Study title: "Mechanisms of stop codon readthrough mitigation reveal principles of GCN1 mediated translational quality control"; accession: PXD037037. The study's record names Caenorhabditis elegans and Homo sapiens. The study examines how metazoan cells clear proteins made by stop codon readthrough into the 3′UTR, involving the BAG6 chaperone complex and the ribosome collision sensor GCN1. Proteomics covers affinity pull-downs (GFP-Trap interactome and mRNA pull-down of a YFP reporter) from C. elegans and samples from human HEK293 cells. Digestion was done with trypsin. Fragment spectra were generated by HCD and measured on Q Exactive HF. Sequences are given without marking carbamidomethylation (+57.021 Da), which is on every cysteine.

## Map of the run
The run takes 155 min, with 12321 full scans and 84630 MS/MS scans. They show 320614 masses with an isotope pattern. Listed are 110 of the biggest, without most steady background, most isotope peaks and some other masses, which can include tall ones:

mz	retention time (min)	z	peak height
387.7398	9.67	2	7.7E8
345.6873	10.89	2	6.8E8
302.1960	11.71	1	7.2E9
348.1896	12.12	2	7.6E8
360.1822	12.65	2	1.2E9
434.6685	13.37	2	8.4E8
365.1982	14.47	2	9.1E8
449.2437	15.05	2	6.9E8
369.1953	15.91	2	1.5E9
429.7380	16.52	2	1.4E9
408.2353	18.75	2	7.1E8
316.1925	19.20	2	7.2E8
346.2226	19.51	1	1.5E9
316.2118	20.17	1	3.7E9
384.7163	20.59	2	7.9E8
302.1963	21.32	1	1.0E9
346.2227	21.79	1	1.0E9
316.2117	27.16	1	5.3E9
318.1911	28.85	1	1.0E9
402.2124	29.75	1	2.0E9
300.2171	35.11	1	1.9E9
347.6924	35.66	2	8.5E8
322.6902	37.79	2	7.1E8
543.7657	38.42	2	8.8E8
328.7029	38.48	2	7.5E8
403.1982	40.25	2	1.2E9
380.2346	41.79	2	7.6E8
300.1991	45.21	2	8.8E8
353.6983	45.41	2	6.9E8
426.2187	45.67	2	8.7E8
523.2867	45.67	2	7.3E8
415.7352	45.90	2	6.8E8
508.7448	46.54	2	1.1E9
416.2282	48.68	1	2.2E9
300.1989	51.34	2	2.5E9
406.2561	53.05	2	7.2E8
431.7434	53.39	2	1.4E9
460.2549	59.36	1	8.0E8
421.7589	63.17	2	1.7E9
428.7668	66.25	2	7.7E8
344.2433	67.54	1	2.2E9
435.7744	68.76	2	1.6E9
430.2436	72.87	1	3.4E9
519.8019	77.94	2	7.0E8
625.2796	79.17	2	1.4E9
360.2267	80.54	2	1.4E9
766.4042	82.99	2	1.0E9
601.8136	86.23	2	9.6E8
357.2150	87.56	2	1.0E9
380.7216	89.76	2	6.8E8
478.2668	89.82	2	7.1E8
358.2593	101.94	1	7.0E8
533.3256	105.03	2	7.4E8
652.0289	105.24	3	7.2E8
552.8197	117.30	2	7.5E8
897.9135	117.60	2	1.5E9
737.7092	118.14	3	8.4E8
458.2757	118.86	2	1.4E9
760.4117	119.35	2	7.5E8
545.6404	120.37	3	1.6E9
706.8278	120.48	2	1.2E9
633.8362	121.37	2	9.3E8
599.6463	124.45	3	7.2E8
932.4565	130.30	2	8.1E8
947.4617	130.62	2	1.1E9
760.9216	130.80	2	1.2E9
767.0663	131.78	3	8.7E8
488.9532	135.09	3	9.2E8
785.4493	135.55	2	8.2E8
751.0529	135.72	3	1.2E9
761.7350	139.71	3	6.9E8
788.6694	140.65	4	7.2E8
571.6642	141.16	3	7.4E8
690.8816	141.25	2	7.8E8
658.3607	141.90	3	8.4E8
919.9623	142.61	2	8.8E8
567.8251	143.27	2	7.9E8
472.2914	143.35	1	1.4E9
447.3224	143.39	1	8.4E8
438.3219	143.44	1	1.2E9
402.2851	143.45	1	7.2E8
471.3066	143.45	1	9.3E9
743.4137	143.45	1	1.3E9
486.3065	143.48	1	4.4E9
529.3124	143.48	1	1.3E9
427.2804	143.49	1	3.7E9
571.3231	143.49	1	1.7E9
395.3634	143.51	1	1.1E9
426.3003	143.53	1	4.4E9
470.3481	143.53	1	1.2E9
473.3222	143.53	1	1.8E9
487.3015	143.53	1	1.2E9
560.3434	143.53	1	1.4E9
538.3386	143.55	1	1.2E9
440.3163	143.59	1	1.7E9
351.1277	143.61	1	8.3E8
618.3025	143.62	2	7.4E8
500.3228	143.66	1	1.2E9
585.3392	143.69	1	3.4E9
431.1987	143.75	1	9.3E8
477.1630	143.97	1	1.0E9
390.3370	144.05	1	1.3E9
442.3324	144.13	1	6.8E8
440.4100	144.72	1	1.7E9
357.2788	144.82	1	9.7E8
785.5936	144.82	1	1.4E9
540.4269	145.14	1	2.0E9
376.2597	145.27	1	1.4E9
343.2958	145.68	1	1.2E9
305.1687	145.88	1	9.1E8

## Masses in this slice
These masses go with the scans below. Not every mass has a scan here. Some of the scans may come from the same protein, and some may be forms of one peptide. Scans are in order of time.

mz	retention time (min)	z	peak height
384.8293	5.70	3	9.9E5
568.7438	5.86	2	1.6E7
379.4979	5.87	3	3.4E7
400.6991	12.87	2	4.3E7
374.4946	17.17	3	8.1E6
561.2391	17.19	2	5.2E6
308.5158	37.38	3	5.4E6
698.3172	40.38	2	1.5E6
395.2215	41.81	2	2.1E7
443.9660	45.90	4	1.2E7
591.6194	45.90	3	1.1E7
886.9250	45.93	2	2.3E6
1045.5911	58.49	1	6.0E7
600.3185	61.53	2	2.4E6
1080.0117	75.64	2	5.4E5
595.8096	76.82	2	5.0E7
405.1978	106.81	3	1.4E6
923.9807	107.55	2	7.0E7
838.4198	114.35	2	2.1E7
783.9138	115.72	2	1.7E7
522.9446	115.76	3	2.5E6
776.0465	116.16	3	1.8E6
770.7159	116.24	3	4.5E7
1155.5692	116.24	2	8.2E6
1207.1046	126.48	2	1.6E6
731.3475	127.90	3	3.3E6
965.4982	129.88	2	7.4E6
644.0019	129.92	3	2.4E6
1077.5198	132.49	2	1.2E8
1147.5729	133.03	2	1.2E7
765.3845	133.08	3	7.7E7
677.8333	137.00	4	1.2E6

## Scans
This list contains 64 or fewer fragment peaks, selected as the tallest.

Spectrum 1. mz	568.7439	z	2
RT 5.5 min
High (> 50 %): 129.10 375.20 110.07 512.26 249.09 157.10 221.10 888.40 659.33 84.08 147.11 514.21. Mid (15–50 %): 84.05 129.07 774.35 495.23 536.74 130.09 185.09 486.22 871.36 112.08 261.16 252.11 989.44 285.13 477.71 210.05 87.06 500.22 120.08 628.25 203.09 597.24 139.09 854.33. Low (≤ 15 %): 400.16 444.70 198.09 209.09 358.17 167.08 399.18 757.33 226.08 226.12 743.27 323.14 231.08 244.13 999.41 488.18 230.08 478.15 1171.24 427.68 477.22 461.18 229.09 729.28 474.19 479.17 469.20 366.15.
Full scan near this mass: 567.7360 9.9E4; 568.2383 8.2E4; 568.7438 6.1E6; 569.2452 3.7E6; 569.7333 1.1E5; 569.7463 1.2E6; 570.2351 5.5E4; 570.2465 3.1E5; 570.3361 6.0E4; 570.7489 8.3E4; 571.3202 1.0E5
Putative IDs:
1) M[Oxidation]TNDFHNNK, near certain
Source protein: Small ribosomal subunit protein eS17 (rps-17, O01692)
Fragment assignments: 84.08: immonium K-17; 87.06: immonium N; 110.07: immonium H; 120.08: immonium F; 129.10: y1-18; 130.09: y1-17; 147.11: y1; 185.09: b2-64; 221.10: a2; 229.09: int(NN); 230.08: int(ND); 231.08: b2-18; 244.13: y2-17; 249.09: b2; 252.11: int(HN); 261.16: y2; 285.13: int(FH); 358.17: y3-17; 366.15: int(HNN); 375.20: y3; 399.18: int(FHN); 400.16: int(DFH); 444.70: y7^2+; 486.22: y8-18^2+; 495.23: y8^2+; 512.26: y4; 536.74: p-64^2+; 659.33: y5; 757.33: y6-17; 774.35: y6; 871.36: y7-17; 888.40: y7; 989.44: y8

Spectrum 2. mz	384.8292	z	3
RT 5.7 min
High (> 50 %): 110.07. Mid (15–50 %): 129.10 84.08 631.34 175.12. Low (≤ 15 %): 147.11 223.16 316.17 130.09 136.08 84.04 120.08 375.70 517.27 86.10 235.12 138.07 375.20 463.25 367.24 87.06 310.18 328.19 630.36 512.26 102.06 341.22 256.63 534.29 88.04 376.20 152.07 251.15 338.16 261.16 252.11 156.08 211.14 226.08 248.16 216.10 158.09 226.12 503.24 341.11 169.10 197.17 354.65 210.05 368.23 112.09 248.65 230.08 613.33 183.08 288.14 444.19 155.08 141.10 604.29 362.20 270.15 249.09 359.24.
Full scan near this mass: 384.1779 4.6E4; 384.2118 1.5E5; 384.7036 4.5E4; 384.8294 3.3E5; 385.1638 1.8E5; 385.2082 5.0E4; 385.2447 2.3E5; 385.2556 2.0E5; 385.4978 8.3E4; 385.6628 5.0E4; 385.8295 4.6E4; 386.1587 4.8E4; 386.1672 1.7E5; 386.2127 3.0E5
Putative IDs: not identified

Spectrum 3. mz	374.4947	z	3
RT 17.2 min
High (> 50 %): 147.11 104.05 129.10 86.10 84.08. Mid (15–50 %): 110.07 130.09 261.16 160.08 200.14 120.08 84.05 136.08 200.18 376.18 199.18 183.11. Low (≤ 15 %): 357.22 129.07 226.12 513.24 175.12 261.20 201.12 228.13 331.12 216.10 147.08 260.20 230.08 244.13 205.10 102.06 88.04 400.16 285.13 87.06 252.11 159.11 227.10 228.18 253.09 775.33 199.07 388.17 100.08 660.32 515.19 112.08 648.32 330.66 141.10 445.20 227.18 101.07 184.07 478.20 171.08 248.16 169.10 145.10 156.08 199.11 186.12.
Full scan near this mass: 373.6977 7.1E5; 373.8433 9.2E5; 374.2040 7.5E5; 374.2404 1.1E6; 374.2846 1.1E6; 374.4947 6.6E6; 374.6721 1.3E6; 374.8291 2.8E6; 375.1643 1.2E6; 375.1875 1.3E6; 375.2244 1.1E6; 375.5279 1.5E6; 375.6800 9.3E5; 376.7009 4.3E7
Putative IDs:
1) MTNDFHN[Deamidated]NK, very likely
2) MTNDFHNN[Deamidated]K, long shot
Localization is not certain.
Source protein: Small ribosomal subunit protein eS17 (rps-17, O01692)
Fragment assignments for the first candidate: 84.08: immonium K-17; 87.06: immonium N; 88.04: immonium D; 104.05: immonium M; 110.07: immonium H; 120.08: immonium F; 129.10: y1-18; 130.09: y1-17; 147.11: y1; 205.10: a2; 216.10: int(TN); 230.08: int(ND); 244.13: y2-17; 253.09: int(HN[Deamidated]); 261.16: y2; 285.13: int(FH); 330.66: y5^2+; 331.12: int(TND); 376.18: y3; 388.17: y6^2+; 400.16: int(DFH); 445.20: y7^2+; 513.24: y4; 515.19: int(DFHN[Deamidated]); 660.32: y5; 775.33: y6

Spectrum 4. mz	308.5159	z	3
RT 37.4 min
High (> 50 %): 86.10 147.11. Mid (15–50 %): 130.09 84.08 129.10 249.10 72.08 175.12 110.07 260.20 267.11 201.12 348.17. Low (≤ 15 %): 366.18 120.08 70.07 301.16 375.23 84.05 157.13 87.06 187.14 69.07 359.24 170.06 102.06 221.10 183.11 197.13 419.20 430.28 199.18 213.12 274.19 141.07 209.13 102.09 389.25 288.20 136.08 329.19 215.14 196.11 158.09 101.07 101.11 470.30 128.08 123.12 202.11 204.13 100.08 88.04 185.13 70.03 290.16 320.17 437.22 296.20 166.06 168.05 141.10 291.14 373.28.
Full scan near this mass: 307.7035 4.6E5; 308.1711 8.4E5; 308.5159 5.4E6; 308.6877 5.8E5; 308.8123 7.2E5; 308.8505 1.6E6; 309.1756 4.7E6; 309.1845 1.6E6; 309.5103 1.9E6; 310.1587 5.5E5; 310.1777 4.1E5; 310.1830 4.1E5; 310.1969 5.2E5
Putative IDs:
1) EHVANLIK, near certain
Source protein: cysteine desulfurase (nfs-1, O61741)
Fragment assignments: 72.08: immonium V; 84.05: immonium E-18; 84.08: immonium K-17; 86.10: immonium L/I; 87.06: immonium N; 101.11: immonium K; 102.06: a1; 110.07: immonium H; 129.10: y1-18; 130.09: y1-17; 147.11: y1; 187.14: y3^2+; 249.10: b2-18; 260.20: y2; 267.11: b2; 348.17: b3-18; 366.18: b3; 373.28: y3; 419.20: b4-18; 437.22: b4; 470.30: y4-17

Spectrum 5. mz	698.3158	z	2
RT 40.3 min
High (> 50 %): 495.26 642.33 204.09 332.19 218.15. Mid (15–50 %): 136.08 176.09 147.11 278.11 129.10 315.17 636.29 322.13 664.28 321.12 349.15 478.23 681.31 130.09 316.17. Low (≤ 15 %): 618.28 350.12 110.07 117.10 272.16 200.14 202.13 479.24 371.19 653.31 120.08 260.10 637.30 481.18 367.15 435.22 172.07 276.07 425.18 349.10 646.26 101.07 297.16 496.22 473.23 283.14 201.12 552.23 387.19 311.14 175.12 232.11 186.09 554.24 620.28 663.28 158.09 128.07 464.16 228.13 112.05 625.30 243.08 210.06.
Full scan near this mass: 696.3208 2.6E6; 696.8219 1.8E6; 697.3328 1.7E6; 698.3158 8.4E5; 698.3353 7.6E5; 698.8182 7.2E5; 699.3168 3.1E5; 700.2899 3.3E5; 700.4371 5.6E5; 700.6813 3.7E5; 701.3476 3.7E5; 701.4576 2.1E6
Putative IDs:
1) VCDEAAINAM[Oxidation]ASK, very likely
Source protein: Dystroglycan 1 (dgn-1, Q22629)
Fragment assignments: 129.10: y1-18; 130.09: y1-17; 147.11: y1; 232.11: a2; 260.10: b2; 620.28: y6-17; 637.30: y6

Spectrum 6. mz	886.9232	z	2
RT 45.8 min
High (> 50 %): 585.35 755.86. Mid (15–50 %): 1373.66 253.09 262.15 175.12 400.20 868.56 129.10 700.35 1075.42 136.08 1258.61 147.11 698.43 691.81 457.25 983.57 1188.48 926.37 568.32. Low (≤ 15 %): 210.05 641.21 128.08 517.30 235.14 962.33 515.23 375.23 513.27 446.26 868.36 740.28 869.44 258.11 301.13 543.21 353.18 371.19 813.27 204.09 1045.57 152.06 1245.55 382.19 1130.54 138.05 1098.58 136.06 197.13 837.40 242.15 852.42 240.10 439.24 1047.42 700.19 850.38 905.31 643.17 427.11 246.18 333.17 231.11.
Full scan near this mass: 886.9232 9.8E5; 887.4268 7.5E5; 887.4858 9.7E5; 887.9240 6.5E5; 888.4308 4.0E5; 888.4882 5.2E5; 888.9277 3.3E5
Putative IDs:
1) VYHDCDDGIIPGQRK, near certain
Source protein: Transthyretin-like family protein (ttr-51, O62289)
Fragment assignments: 129.10: y1-18; 136.08: immonium Y; 147.11: y1; 235.14: a2; 253.09: int(HD); 301.13: int(YH); 382.19: b3-18; 400.20: b3; 439.24: int(PGQR); 515.23: b4; 568.32: y5-17; 585.35: y5; 698.43: y6; 755.86: y13^2+; 837.40: y14^2+; 905.31: b7; 962.33: b8; 983.57: y9; 1047.42: a9; 1075.42: b9; 1098.58: y10; 1188.48: b10; 1258.61: y11; 1373.66: y12

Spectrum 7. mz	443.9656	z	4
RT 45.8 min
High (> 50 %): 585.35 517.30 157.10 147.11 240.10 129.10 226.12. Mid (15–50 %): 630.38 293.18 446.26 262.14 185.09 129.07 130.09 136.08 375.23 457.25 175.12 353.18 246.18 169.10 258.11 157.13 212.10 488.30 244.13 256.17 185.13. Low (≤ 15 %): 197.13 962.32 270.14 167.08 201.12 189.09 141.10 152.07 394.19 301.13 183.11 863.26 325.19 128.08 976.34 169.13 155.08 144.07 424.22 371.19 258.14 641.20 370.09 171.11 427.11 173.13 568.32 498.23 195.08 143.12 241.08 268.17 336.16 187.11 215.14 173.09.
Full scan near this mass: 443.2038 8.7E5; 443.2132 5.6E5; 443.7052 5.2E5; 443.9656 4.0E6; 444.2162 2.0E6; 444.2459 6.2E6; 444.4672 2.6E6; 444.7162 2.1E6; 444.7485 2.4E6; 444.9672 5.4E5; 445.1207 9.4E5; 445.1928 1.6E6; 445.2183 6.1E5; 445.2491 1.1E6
The same neutral mass as scan 6, at another charge and at about the same time. The peaks in common include that scan's b8, y1 and y5.
Putative IDs:
1) VYHDCDDGIIPGQRK, very likely
Source protein: Transthyretin-like family protein (ttr-51, O62289)
Fragment assignments: 129.10: y1-18; 130.09: y1-17; 136.08: immonium Y; 147.11: y1; 268.17: int(IPG); 293.18: y5^2+; 488.30: y4; 568.32: y5-17; 585.35: y5; 962.32: b8

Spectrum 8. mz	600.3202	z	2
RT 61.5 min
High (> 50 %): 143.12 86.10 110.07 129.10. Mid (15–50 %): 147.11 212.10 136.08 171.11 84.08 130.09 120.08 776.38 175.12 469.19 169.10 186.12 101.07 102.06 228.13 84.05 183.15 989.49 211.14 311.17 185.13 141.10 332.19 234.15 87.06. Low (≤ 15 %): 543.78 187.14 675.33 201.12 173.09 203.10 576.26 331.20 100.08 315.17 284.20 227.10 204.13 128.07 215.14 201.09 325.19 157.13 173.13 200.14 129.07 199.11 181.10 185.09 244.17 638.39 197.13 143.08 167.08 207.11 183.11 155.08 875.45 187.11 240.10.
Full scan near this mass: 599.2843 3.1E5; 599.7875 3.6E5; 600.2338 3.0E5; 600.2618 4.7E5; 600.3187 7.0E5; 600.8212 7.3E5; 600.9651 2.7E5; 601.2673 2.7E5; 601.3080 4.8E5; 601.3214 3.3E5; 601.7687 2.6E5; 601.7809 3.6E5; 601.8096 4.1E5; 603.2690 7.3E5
Putative IDs:
1) LPNVTVEDQGK, near certain
Source protein: Small ribosomal subunit protein eS17 (rps-17, O01692)
Fragment assignments: 84.05: immonium E-18; 84.08: immonium K-17; 86.10: immonium L/I; 87.06: immonium N; 101.07: immonium Q; 102.06: immonium E; 129.10: y1-18; 130.09: y1-17; 147.11: y1; 183.15: a2; 186.12: y2-18; 187.11: y2-17; 204.13: y2; 211.14: b2; 311.17: int(PNV); 315.17: y3-17; 325.19: b3; 332.19: y3; 543.78: y10^2+; 576.26: y5; 675.33: y6; 776.38: y7; 875.45: y8; 989.49: y9

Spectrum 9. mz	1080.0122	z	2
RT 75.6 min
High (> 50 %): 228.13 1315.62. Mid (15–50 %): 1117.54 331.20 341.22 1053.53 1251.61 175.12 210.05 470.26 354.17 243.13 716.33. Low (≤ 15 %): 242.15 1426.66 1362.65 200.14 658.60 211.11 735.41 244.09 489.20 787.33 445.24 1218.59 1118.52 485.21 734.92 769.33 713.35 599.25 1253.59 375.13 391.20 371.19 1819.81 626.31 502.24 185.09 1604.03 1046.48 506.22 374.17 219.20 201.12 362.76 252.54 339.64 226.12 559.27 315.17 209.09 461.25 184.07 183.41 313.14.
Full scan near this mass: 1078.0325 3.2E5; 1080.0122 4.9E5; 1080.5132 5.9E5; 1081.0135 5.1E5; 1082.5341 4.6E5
Putative IDs:
1) VQLEMDQPTPQQM[Oxidation]ATNPSK, near certain
Source protein: Dystroglycan 1 (dgn-1, Q22629)
Fragment assignments: 185.09: int(PS); 200.14: a2; 211.11: b2-17; 226.12: int(QP); 228.13: b2; 242.15: int(QL); 243.13: int(LE); 244.09: int(DQ); 331.20: y3; 341.22: b3; 371.19: int(QLE); 374.17: int(LEM); 375.13: int(MDQ); 445.24: y4; 470.26: b4; 489.20: int(LEMD); 502.24: y9-17^2+; 559.27: y10^2+; 713.35: y13-18^2+; 716.33: b6; 1053.53: y10-64; 1117.54: y10; 1218.59: y11; 1315.62: y12; 1426.66: y13-17

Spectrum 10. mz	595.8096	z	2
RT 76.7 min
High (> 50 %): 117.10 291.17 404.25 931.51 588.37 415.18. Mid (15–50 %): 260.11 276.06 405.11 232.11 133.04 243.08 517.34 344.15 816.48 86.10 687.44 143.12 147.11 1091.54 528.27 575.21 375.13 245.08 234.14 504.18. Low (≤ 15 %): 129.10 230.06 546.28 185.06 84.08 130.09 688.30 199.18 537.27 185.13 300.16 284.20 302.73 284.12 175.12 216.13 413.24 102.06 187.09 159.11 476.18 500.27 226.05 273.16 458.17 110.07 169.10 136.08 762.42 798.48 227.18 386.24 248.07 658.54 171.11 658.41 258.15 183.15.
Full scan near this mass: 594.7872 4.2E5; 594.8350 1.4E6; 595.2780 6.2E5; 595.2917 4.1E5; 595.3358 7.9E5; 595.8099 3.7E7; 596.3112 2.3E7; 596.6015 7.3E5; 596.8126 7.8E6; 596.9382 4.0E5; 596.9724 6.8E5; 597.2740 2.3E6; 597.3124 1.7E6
Putative IDs:
1) VCDEVAIIGSK, near certain
Source protein: Small ribosomal subunit protein eS17 (rps-17, O01692)
Fragment assignments: 84.08: immonium K-17; 86.10: immonium L/I; 102.06: immonium E; 129.10: y1-18; 130.09: y1-17; 133.04: immonium C(cam); 143.12: int(VA-28); 147.11: y1; 171.11: int(VA); 185.13: int(AI); 199.18: int(II-28); 216.13: y2-18; 227.18: int(II); 232.11: a2; 234.14: y2; 245.08: int(DE); 248.07: int(CD-28); 258.15: int(IGS); 260.11: b2; 273.16: y3-18; 276.06: int(CD); 284.20: int(VAI); 291.17: y3; 300.16: int(EVA); 344.15: int(DEV); 375.13: b3; 386.24: y4-18; 404.25: y4; 405.11: int(CDE); 413.24: int(EVAI); 415.18: int(DEVA); 476.18: a4; 504.18: b4; 517.34: y5; 537.27: y10-18^2+; 546.28: y10^2+; 588.37: y6; 687.44: y7; 798.48: y8-18; 816.48: y8; 931.51: y9; 1091.54: y10

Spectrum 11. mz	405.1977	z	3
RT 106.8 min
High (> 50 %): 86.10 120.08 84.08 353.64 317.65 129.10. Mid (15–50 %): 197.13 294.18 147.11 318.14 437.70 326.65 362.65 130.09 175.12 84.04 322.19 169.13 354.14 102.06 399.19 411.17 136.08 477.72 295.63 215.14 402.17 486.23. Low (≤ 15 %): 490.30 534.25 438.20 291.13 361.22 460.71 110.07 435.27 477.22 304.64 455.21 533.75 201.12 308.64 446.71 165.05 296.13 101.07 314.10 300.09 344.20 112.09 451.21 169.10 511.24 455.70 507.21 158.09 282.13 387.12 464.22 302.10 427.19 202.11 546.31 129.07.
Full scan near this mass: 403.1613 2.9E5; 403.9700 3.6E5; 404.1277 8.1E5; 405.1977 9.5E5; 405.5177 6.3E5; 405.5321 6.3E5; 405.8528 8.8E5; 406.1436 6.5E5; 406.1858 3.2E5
Putative IDs:
1) ELTNIDPVFK, carrying a calcium ion in place of two protons (+37.947 Da) at an undetermined site, very likely
Source protein: Transthyretin-like family protein (ttr-51, O62289)
Fragment assignments: 84.04: immonium E-18; 84.08: immonium K-17; 86.10: immonium L/I; 102.06: a1; 120.08: immonium F; 129.10: y1-18; 130.09: y1-17; 147.11: y1; 197.13: y3^2+; 215.14: a2; 294.18: y2; 344.20: int(PVF); 399.19: p-18^3+; 427.19: y7-17^2+; 477.22: y8-18^2+; 477.72: y8-17^2+; 486.23: y8^2+; 490.30: y4; 534.25: y9-17^2+

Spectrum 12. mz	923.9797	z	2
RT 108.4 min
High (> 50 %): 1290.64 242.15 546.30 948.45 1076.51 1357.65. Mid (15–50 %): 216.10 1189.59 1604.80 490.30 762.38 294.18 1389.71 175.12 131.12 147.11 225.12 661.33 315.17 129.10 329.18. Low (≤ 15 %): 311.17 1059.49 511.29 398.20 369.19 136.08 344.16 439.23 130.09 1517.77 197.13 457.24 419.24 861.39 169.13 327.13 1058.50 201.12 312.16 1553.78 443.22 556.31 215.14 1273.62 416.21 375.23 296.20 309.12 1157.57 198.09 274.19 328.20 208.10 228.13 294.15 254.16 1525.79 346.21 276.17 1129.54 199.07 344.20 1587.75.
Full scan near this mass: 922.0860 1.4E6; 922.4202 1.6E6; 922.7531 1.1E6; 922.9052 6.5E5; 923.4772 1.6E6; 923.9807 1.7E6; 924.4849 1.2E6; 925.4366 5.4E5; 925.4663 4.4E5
Putative IDs:
1) LQSQVTLQWTDGNTVR isolated at M+1, very likely
Source protein: Vitellogenin-6 (vit-6, P18948)
Fragment assignments: 175.12: y1; 197.13: int(TL-18); 198.09: int(QS-18); 201.12: int(VT); 215.14: int(TL); 216.10: int(QS); 225.12: b2-17; 228.13: int(QV); 242.15: b2; 274.19: y2; 311.17: b3-18; 312.16: b3-17; 315.17: int(SQV); 329.18: b3; 344.16: int(QSQ); 375.23: y3; 416.21: int(SQVT); 439.23: b4-18; 443.22: int(QSQV); 457.24: b4; 546.30: y5; 556.31: b5; 661.33: y6; 762.38: y7; 948.45: y8; 1058.50: y9-18; 1059.49: y9-17; 1076.51: y9; 1189.59: y10; 1273.62: y11-17; 1290.64: y11; 1357.65: b12; 1389.71: y12; 1517.77: y13; 1604.80: y14

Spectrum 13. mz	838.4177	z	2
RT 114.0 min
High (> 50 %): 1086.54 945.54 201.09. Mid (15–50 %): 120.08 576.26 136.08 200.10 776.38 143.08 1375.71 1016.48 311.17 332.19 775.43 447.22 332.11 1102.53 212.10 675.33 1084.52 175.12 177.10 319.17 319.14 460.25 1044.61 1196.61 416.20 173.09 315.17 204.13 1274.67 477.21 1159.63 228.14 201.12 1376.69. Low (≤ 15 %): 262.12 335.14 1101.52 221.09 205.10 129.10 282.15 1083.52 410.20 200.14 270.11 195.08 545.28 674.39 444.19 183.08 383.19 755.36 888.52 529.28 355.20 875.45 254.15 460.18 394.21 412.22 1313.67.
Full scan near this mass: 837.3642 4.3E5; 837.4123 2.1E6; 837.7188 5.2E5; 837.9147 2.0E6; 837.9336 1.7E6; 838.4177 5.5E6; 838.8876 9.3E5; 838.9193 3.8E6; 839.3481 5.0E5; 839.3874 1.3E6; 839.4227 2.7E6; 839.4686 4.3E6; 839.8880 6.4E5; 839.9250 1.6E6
Putative IDs: no peptide assigned

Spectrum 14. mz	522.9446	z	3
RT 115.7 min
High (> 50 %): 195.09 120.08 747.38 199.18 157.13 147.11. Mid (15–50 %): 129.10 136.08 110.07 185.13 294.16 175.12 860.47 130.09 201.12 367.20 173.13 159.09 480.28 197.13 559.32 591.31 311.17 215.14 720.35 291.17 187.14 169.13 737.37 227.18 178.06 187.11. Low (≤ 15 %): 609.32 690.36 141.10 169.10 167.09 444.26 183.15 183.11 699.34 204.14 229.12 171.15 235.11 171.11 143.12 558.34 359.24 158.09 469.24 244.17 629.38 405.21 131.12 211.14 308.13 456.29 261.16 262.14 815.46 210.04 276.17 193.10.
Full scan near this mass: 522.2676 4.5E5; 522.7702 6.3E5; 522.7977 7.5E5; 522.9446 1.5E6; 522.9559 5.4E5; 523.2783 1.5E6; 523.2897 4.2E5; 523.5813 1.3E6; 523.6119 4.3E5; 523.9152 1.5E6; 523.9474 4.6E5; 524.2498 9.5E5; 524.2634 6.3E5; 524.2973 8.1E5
Putative IDs:
1) APVNSFTIQEIGYK, near certain
Source protein: Dystroglycan 1 (dgn-1, Q22629)
Fragment assignments: 120.08: immonium F; 129.10: y1-18; 130.09: y1-17; 136.08: immonium Y; 141.10: a2; 147.11: y1; 169.10: b2; 311.17: int(PVN); 367.20: y3; 469.24: b5; 480.28: y4; 591.31: y5-18; 609.32: y5; 699.34: b7-18; 720.35: y6-17; 737.37: y6

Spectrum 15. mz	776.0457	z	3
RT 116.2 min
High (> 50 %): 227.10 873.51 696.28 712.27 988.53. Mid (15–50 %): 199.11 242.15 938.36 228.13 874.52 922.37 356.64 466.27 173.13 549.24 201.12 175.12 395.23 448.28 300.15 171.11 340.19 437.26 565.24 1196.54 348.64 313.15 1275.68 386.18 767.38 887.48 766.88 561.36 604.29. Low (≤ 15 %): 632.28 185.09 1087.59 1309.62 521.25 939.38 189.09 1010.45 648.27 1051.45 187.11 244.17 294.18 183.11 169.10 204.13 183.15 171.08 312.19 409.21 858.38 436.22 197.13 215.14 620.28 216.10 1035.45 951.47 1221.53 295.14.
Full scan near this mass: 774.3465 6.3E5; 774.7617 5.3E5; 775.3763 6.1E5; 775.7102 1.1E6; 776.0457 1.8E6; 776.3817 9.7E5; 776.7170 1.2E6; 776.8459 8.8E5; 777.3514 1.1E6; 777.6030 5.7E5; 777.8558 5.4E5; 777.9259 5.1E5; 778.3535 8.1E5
Putative IDs:
1) RDNYM[Oxidation]P[Oxidation]EISTVDPSQLTSIK, likely
Source protein: Small ribosomal subunit protein eS17 (rps-17, O01692), if the peptide is right
Fragment assignments: 295.14: int(PSQ-18); 313.15: int(PSQ); 348.64: b5^2+; 386.18: b3; 437.26: y8^2+; 448.28: y4; 521.25: a4; 549.24: b4; 561.36: y5; 620.28: b10^2+; 632.28: b5-64; 696.28: b5; 873.51: y8; 938.36: b7; 988.53: y9; 1051.45: b8; 1087.59: y10; 1221.53: b10-18; 1275.68: y12

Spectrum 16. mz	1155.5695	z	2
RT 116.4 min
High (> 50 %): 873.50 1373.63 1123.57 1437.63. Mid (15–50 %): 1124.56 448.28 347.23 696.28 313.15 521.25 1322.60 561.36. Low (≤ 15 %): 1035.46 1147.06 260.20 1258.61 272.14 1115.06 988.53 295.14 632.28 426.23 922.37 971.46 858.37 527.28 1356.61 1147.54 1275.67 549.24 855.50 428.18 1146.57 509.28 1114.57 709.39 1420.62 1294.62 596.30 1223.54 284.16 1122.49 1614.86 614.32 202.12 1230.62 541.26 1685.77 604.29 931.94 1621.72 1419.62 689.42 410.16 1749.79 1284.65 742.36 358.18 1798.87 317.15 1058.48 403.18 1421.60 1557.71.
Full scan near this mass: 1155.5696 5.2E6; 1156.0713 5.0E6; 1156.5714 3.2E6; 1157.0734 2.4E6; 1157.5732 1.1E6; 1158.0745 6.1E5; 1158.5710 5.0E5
Putative IDs:
1) RDNYM[Oxidation]PEISTVDPSQLTSIK, near certain
Source protein: Small ribosomal subunit protein eS17 (rps-17, O01692)
Fragment assignments: 260.20: y2; 272.14: b2; 295.14: int(PSQ-18); 313.15: int(PSQ); 347.23: y3; 358.18: a3; 403.18: int(STVD); 426.23: int(PSQL); 428.18: int(DPSQ); 448.28: y4; 521.25: a4; 527.28: int(PSQLT); 549.24: b4; 561.36: y5; 614.32: int(PSQLTS); 632.28: b5-64; 689.42: y6; 696.28: b5; 855.50: y8-18; 858.37: b7-64; 873.50: y8; 922.37: b7; 931.94: b16^2+; 971.46: b8-64; 988.53: y9; 1035.46: b8; 1122.49: b9; 1123.57: p-64^2+; 1146.57: p-18^2+; 1147.06: p-17^2+; 1223.54: b10; 1258.61: b11-64; 1275.67: y12; 1322.60: b11; 1373.63: b12-64; 1419.62: b12-18; 1420.62: b12-17; 1437.63: b12; 1557.71: b14-64; 1614.86: y15; 1621.72: b14; 1685.77: b15-64; 1749.79: b15; 1798.87: b16-64

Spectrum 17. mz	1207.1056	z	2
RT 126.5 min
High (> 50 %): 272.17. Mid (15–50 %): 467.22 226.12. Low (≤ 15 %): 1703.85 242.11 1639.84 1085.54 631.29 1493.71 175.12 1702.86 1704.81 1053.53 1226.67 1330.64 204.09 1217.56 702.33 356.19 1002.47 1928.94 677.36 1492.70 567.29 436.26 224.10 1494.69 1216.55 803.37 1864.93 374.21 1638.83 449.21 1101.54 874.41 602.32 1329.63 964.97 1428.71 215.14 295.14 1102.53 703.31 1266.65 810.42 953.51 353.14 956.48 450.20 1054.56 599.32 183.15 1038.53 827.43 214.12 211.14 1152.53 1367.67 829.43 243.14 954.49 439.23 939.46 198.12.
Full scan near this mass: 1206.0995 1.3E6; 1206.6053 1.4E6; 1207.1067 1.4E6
Putative IDs:
1) IEPGSPQPIYLDVQATAPM[Oxidation]DPR isolated at M+2, long shot
2) IEPGSPQ[Deamidated]PIYLDVQATAPM[Oxidation]DPR isolated at M+1, long shot
3) IEPGSPQPIYLDVQ[Deamidated]ATAPM[Oxidation]DPR isolated at M+1, long shot
4) IEPGSPQPIYLDVQATAP[Oxidation]MDPR isolated at M+2, long shot
Source protein: cysteine desulfurase (nfs-1, O61741)
Fragment assignments for the first candidate: 175.12: y1; 183.15: int(PI-28); 198.12: int(PQ-28); 211.14: int(PI); 215.14: a2; 224.10: int(PGS-18); 226.12: int(PQ); 242.11: int(PGS); 243.14: b2; 272.17: y2; 374.21: int(PIY); 436.26: int(PQPI); 467.22: int(PGSPQ); 567.29: y5-64; 599.32: int(PQPIY); 602.32: int(PIYLD); 631.29: y5; 702.33: y6; 803.37: y7; 874.41: y8; 1002.47: y9; 1101.54: y10; 1216.55: y11; 1217.56: y11 iso1; 1329.63: y12; 1330.64: y12 iso1; 1428.71: y13-64; 1492.70: y13; 1493.71: y13 iso1; 1702.86: y15; 1703.85: y15 iso1

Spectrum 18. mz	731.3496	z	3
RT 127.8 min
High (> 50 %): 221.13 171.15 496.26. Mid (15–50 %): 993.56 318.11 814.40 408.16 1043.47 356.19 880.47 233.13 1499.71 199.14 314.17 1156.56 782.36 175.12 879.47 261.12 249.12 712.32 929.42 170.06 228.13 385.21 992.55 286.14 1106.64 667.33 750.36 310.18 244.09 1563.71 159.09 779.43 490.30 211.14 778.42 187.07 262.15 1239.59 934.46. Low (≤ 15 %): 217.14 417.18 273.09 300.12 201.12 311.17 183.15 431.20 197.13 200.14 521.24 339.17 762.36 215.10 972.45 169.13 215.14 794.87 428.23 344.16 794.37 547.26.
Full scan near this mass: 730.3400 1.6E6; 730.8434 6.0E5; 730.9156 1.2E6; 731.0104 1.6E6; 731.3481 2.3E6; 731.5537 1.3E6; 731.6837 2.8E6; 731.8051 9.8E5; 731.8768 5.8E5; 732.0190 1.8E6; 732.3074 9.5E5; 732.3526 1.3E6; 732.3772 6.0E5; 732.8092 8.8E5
Putative IDs:
1) VVDAMLPYM[Oxidation]INDFGNPHSR, near certain
Source protein: cysteine desulfurase (nfs-1, O61741)
Fragment assignments: 171.15: a2; 175.12: y1; 199.14: b2; 262.15: y2; 286.14: int(VDA); 314.17: b3; 318.11: int(DAM); 385.21: b4; 408.16: int(PYM[Oxidation]); 417.18: int(VDAM); 431.20: int(DAML); 496.26: y4; 521.24: int(LPYM[Oxidation]); 667.33: y6; 750.36: y13-64^2+; 782.36: y13^2+; 814.40: y7; 929.42: y8; 1043.47: y9; 1156.56: y10; 1239.59: y11-64; 1499.71: y13-64; 1563.71: y13

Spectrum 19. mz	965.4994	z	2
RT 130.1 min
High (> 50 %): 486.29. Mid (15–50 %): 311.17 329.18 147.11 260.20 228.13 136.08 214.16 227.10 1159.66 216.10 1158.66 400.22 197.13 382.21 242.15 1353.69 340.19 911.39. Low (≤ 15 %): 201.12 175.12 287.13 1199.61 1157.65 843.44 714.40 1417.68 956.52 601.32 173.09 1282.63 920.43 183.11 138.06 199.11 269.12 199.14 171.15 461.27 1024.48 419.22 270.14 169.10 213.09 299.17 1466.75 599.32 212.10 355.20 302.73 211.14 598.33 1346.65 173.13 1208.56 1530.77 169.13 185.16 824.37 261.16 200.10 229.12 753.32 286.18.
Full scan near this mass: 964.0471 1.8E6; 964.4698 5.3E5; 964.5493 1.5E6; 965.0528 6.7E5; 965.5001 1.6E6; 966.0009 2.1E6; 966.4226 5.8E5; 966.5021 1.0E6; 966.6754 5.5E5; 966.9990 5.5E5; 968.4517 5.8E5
Putative IDs:
1) INTALAM[Oxidation]NELELDPEIK, near certain
Source protein: Dystroglycan 1 (dgn-1, Q22629)
Fragment assignments: 147.11: y1; 173.09: int(TA); 199.11: int(PE-28); 201.12: int(LD-28); 213.09: int(DP); 216.10: int(NT); 227.10: int(PE); 228.13: b2; 229.12: int(LD); 260.20: y2; 269.12: int(NTA-18); 286.18: int(TAL); 287.13: int(NTA); 311.17: b3-18; 329.18: b3; 340.19: int(PEI); 382.21: b4-18; 400.22: b4; 486.29: y4; 601.32: y5; 714.40: y6; 843.44: y7; 956.52: y8; 1199.61: y10; 1346.65: y11; 1353.69: y12-64; 1417.68: y12; 1530.77: y13

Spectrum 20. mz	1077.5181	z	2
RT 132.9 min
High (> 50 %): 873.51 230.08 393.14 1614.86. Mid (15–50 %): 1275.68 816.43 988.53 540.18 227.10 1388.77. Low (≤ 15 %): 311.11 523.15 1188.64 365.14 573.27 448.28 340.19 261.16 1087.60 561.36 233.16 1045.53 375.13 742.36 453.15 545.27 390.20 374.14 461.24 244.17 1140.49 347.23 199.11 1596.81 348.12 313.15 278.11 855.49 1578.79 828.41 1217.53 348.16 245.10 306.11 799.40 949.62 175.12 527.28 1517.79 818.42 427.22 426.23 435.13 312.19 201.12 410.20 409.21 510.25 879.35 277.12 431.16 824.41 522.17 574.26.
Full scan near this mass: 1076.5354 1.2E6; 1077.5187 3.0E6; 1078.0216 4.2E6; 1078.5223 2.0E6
Compared with scan 16, the neutral mass is about 156.10 Da lighter. The peaks in common include that scan's y3, y4, y5, y8, y9, y12 and y15. Shifted by that mass: that scan's b4 to 393.14 (b3 here), b5 to 540.18 (b4 here), b8 to 879.35 (b7 here).
Putative IDs:
1) DNYM[Oxidation]PEISTVDPSQLTSIK, near certain
Source protein: Small ribosomal subunit protein eS17 (rps-17, O01692)
Fragment assignments: 199.11: int(PE-28); 201.12: int(IS); 227.10: int(PE); 230.08: b2; 245.10: int(M[Oxidation]P); 278.11: int(NY); 311.11: int(YM[Oxidation]); 313.15: int(PSQ); 340.19: int(PEI); 347.23: y3; 365.14: a3; 374.14: int(M[Oxidation]PE); 375.13: b3-18; 393.14: b3; 426.23: int(PSQL); 427.22: int(PEIS); 448.28: y4; 522.17: b4-18; 523.15: b4-17; 527.28: int(PSQLT); 540.18: b4; 561.36: y5; 855.49: y8-18; 873.51: y8; 879.35: b7; 988.53: y9; 1087.60: y10; 1188.64: y11; 1217.53: b11-64; 1275.68: y12; 1388.77: y13; 1614.86: y15

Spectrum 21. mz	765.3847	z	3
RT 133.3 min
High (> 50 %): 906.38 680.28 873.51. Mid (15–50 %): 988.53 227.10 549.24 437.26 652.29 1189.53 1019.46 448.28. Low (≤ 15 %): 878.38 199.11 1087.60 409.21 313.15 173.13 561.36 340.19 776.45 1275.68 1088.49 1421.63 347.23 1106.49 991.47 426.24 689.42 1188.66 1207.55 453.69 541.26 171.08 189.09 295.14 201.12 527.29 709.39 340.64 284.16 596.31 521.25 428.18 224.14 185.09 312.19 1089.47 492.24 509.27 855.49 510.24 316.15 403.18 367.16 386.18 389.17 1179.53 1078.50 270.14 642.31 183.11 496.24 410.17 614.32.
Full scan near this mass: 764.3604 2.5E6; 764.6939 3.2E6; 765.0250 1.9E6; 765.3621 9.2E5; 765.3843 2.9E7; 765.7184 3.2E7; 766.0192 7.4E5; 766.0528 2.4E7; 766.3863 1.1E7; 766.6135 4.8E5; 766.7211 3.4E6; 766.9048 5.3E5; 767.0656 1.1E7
Against scan 16, this peptide measures about 15.99 Da lighter. The peaks in common include scan 16's b4, y3, y4, y5, y6, y8, y9 and y12. Moved by the same mass: scan 16's b5 to 680.28, b7 to 906.38, b8 to 1019.46, b9 to 1106.49, b10 to 1207.55.
Putative IDs:
1) RDNYMPEISTVDPSQLTSIK, near certain
Source protein: Small ribosomal subunit protein eS17 (rps-17, O01692)
Fragment assignments: 171.08: int(ST-18); 173.13: int(IS-28); 183.11: int(IS-18); 185.09: int(PS); 189.09: int(ST); 199.11: int(PE-28); 201.12: int(IS); 227.10: int(PE); 295.14: int(PSQ-18); 313.15: int(PSQ); 316.15: int(TVD); 340.19: int(PEI); 340.64: b5^2+; 347.23: y3; 386.18: b3; 389.17: b6^2+; 426.24: int(PSQL); 428.18: int(DPSQ); 437.26: y8^2+; 448.28: y4; 453.69: b7^2+; 521.25: a4; 527.29: int(PSQLT); 549.24: b4; 561.36: y5; 614.32: int(PSQLTS); 652.29: a5; 680.28: b5; 689.42: y6; 776.45: y7; 855.49: y8-18; 873.51: y8; 878.38: a7; 906.38: b7; 988.53: y9; 991.47: a8; 1019.46: b8; 1078.50: a9; 1087.60: y10; 1088.49: b9-18; 1089.47: b9-17; 1106.49: b9; 1188.66: y11; 1189.53: b10-18; 1207.55: b10; 1275.68: y12; 1421.63: b12

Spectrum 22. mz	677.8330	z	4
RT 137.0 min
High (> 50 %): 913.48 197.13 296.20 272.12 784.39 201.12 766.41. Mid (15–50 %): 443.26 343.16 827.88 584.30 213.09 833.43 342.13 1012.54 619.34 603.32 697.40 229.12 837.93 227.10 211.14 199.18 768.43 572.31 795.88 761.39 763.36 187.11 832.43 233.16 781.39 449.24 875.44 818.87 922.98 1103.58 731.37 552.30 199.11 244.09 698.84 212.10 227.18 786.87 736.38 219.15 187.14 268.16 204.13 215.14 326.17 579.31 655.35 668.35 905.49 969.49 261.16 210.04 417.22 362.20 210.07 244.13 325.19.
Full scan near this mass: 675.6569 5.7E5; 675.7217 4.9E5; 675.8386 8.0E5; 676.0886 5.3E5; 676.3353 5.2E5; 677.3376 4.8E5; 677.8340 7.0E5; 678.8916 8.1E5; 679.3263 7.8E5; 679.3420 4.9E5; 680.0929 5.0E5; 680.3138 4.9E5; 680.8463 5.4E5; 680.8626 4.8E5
Putative IDs:
1) GLPVVFPDEVEENDPTHAGTPM[Oxidation]LAR isolated at M+1, likely
2) GLPVVFPDEVEENDPTHAGTP[Oxidation]MLAR isolated at M+1, long shot
Localization is not certain.
Source protein: Dystroglycan 1 (dgn-1, Q22629)
Fragment assignments for the first candidate: 268.16: b3; 552.30: y11-64^2+; 584.30: y11^2+; 603.32: y5; 697.40: y7-64; 698.84: y13^2+; 761.39: y7; 763.36: y14^2+; 768.43: y8-64; 795.88: y15-64^2+; 818.87: y15-18^2+; 827.88: y15^2+; 832.43: y8; 833.43: y8 iso1; 905.49: y9-64; 969.49: y9

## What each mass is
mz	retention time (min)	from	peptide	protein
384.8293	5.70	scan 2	unknown	-
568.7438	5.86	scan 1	M[Oxidation]TNDFHNNK	rps-17
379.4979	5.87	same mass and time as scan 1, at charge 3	M[Oxidation]TNDFHNNK	rps-17
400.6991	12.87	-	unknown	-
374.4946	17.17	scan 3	MTNDFHN[Deamidated]NK (site uncertain)	rps-17
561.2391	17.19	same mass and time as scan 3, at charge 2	MTNDFHN[Deamidated]NK (site uncertain)	rps-17
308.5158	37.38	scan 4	EHVANLIK	nfs-1
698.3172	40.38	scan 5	VCDEAAINAM[Oxidation]ASK	dgn-1
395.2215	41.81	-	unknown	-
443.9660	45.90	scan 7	VYHDCDDGIIPGQRK	ttr-51
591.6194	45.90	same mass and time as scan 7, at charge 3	VYHDCDDGIIPGQRK	ttr-51
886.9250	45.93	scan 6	VYHDCDDGIIPGQRK	ttr-51
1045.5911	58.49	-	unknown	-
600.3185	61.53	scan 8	LPNVTVEDQGK	rps-17
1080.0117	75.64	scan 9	VQLEMDQPTPQQM[Oxidation]ATNPSK	dgn-1
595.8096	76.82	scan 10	VCDEVAIIGSK	rps-17
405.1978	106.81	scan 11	ELTNIDPVFK and a calcium ion in place of two protons (+37.947 Da), position not fixed by the fragments	ttr-51
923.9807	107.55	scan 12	LQSQVTLQWTDGNTVR isolated at M+1	vit-6
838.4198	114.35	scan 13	unknown	-
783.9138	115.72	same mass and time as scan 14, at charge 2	APVNSFTIQEIGYK	dgn-1
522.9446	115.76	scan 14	APVNSFTIQEIGYK	dgn-1
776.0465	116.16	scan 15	RDNYM[Oxidation]P[Oxidation]EISTVDPSQLTSIK (uncertain)	rps-17, if the peptide is right
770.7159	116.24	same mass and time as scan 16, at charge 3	RDNYM[Oxidation]PEISTVDPSQLTSIK	rps-17
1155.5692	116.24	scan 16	RDNYM[Oxidation]PEISTVDPSQLTSIK	rps-17
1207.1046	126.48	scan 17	IEPGSPQPIYLDVQATAPM[Oxidation]DPR isolated at M+2 (modification uncertain)	nfs-1
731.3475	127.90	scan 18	VVDAMLPYM[Oxidation]INDFGNPHSR	nfs-1
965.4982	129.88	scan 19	INTALAM[Oxidation]NELELDPEIK	dgn-1
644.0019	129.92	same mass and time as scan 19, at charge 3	INTALAM[Oxidation]NELELDPEIK	dgn-1
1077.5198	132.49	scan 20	DNYM[Oxidation]PEISTVDPSQLTSIK	rps-17
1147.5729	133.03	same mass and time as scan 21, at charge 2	RDNYMPEISTVDPSQLTSIK	rps-17
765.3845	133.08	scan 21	RDNYMPEISTVDPSQLTSIK	rps-17
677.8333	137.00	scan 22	GLPVVFPDEVEENDPTHAGTPM[Oxidation]LAR isolated at M+1 (site uncertain)	dgn-1

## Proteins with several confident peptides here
- Scans 1, 3, 8, 10, 16, 20 and 21: 5 peptides of Small ribosomal subunit protein eS17 (rps-17, O01692). These scans cover residues 24-32, 34-44, 81-100 and 116-126 of its 130 residues. Scan 15 may belong here too.
- Scans 4, 17 and 18: 3 peptides of cysteine desulfurase (nfs-1, O61741). These scans cover residues 5-45 and 62-69 of its 412 residues.
- Scans 5, 9, 14, 19 and 22: 5 peptides of Dystroglycan 1 (dgn-1, Q22629). These scans cover residues 118-134, 341-359, 373-386, 403-415 and 513-537 of its 584 residues.
- Scans 6, 7 and 11: 2 peptides of Transthyretin-like family protein (ttr-51, O62289). These scans cover residues 75-99 of its 138 residues.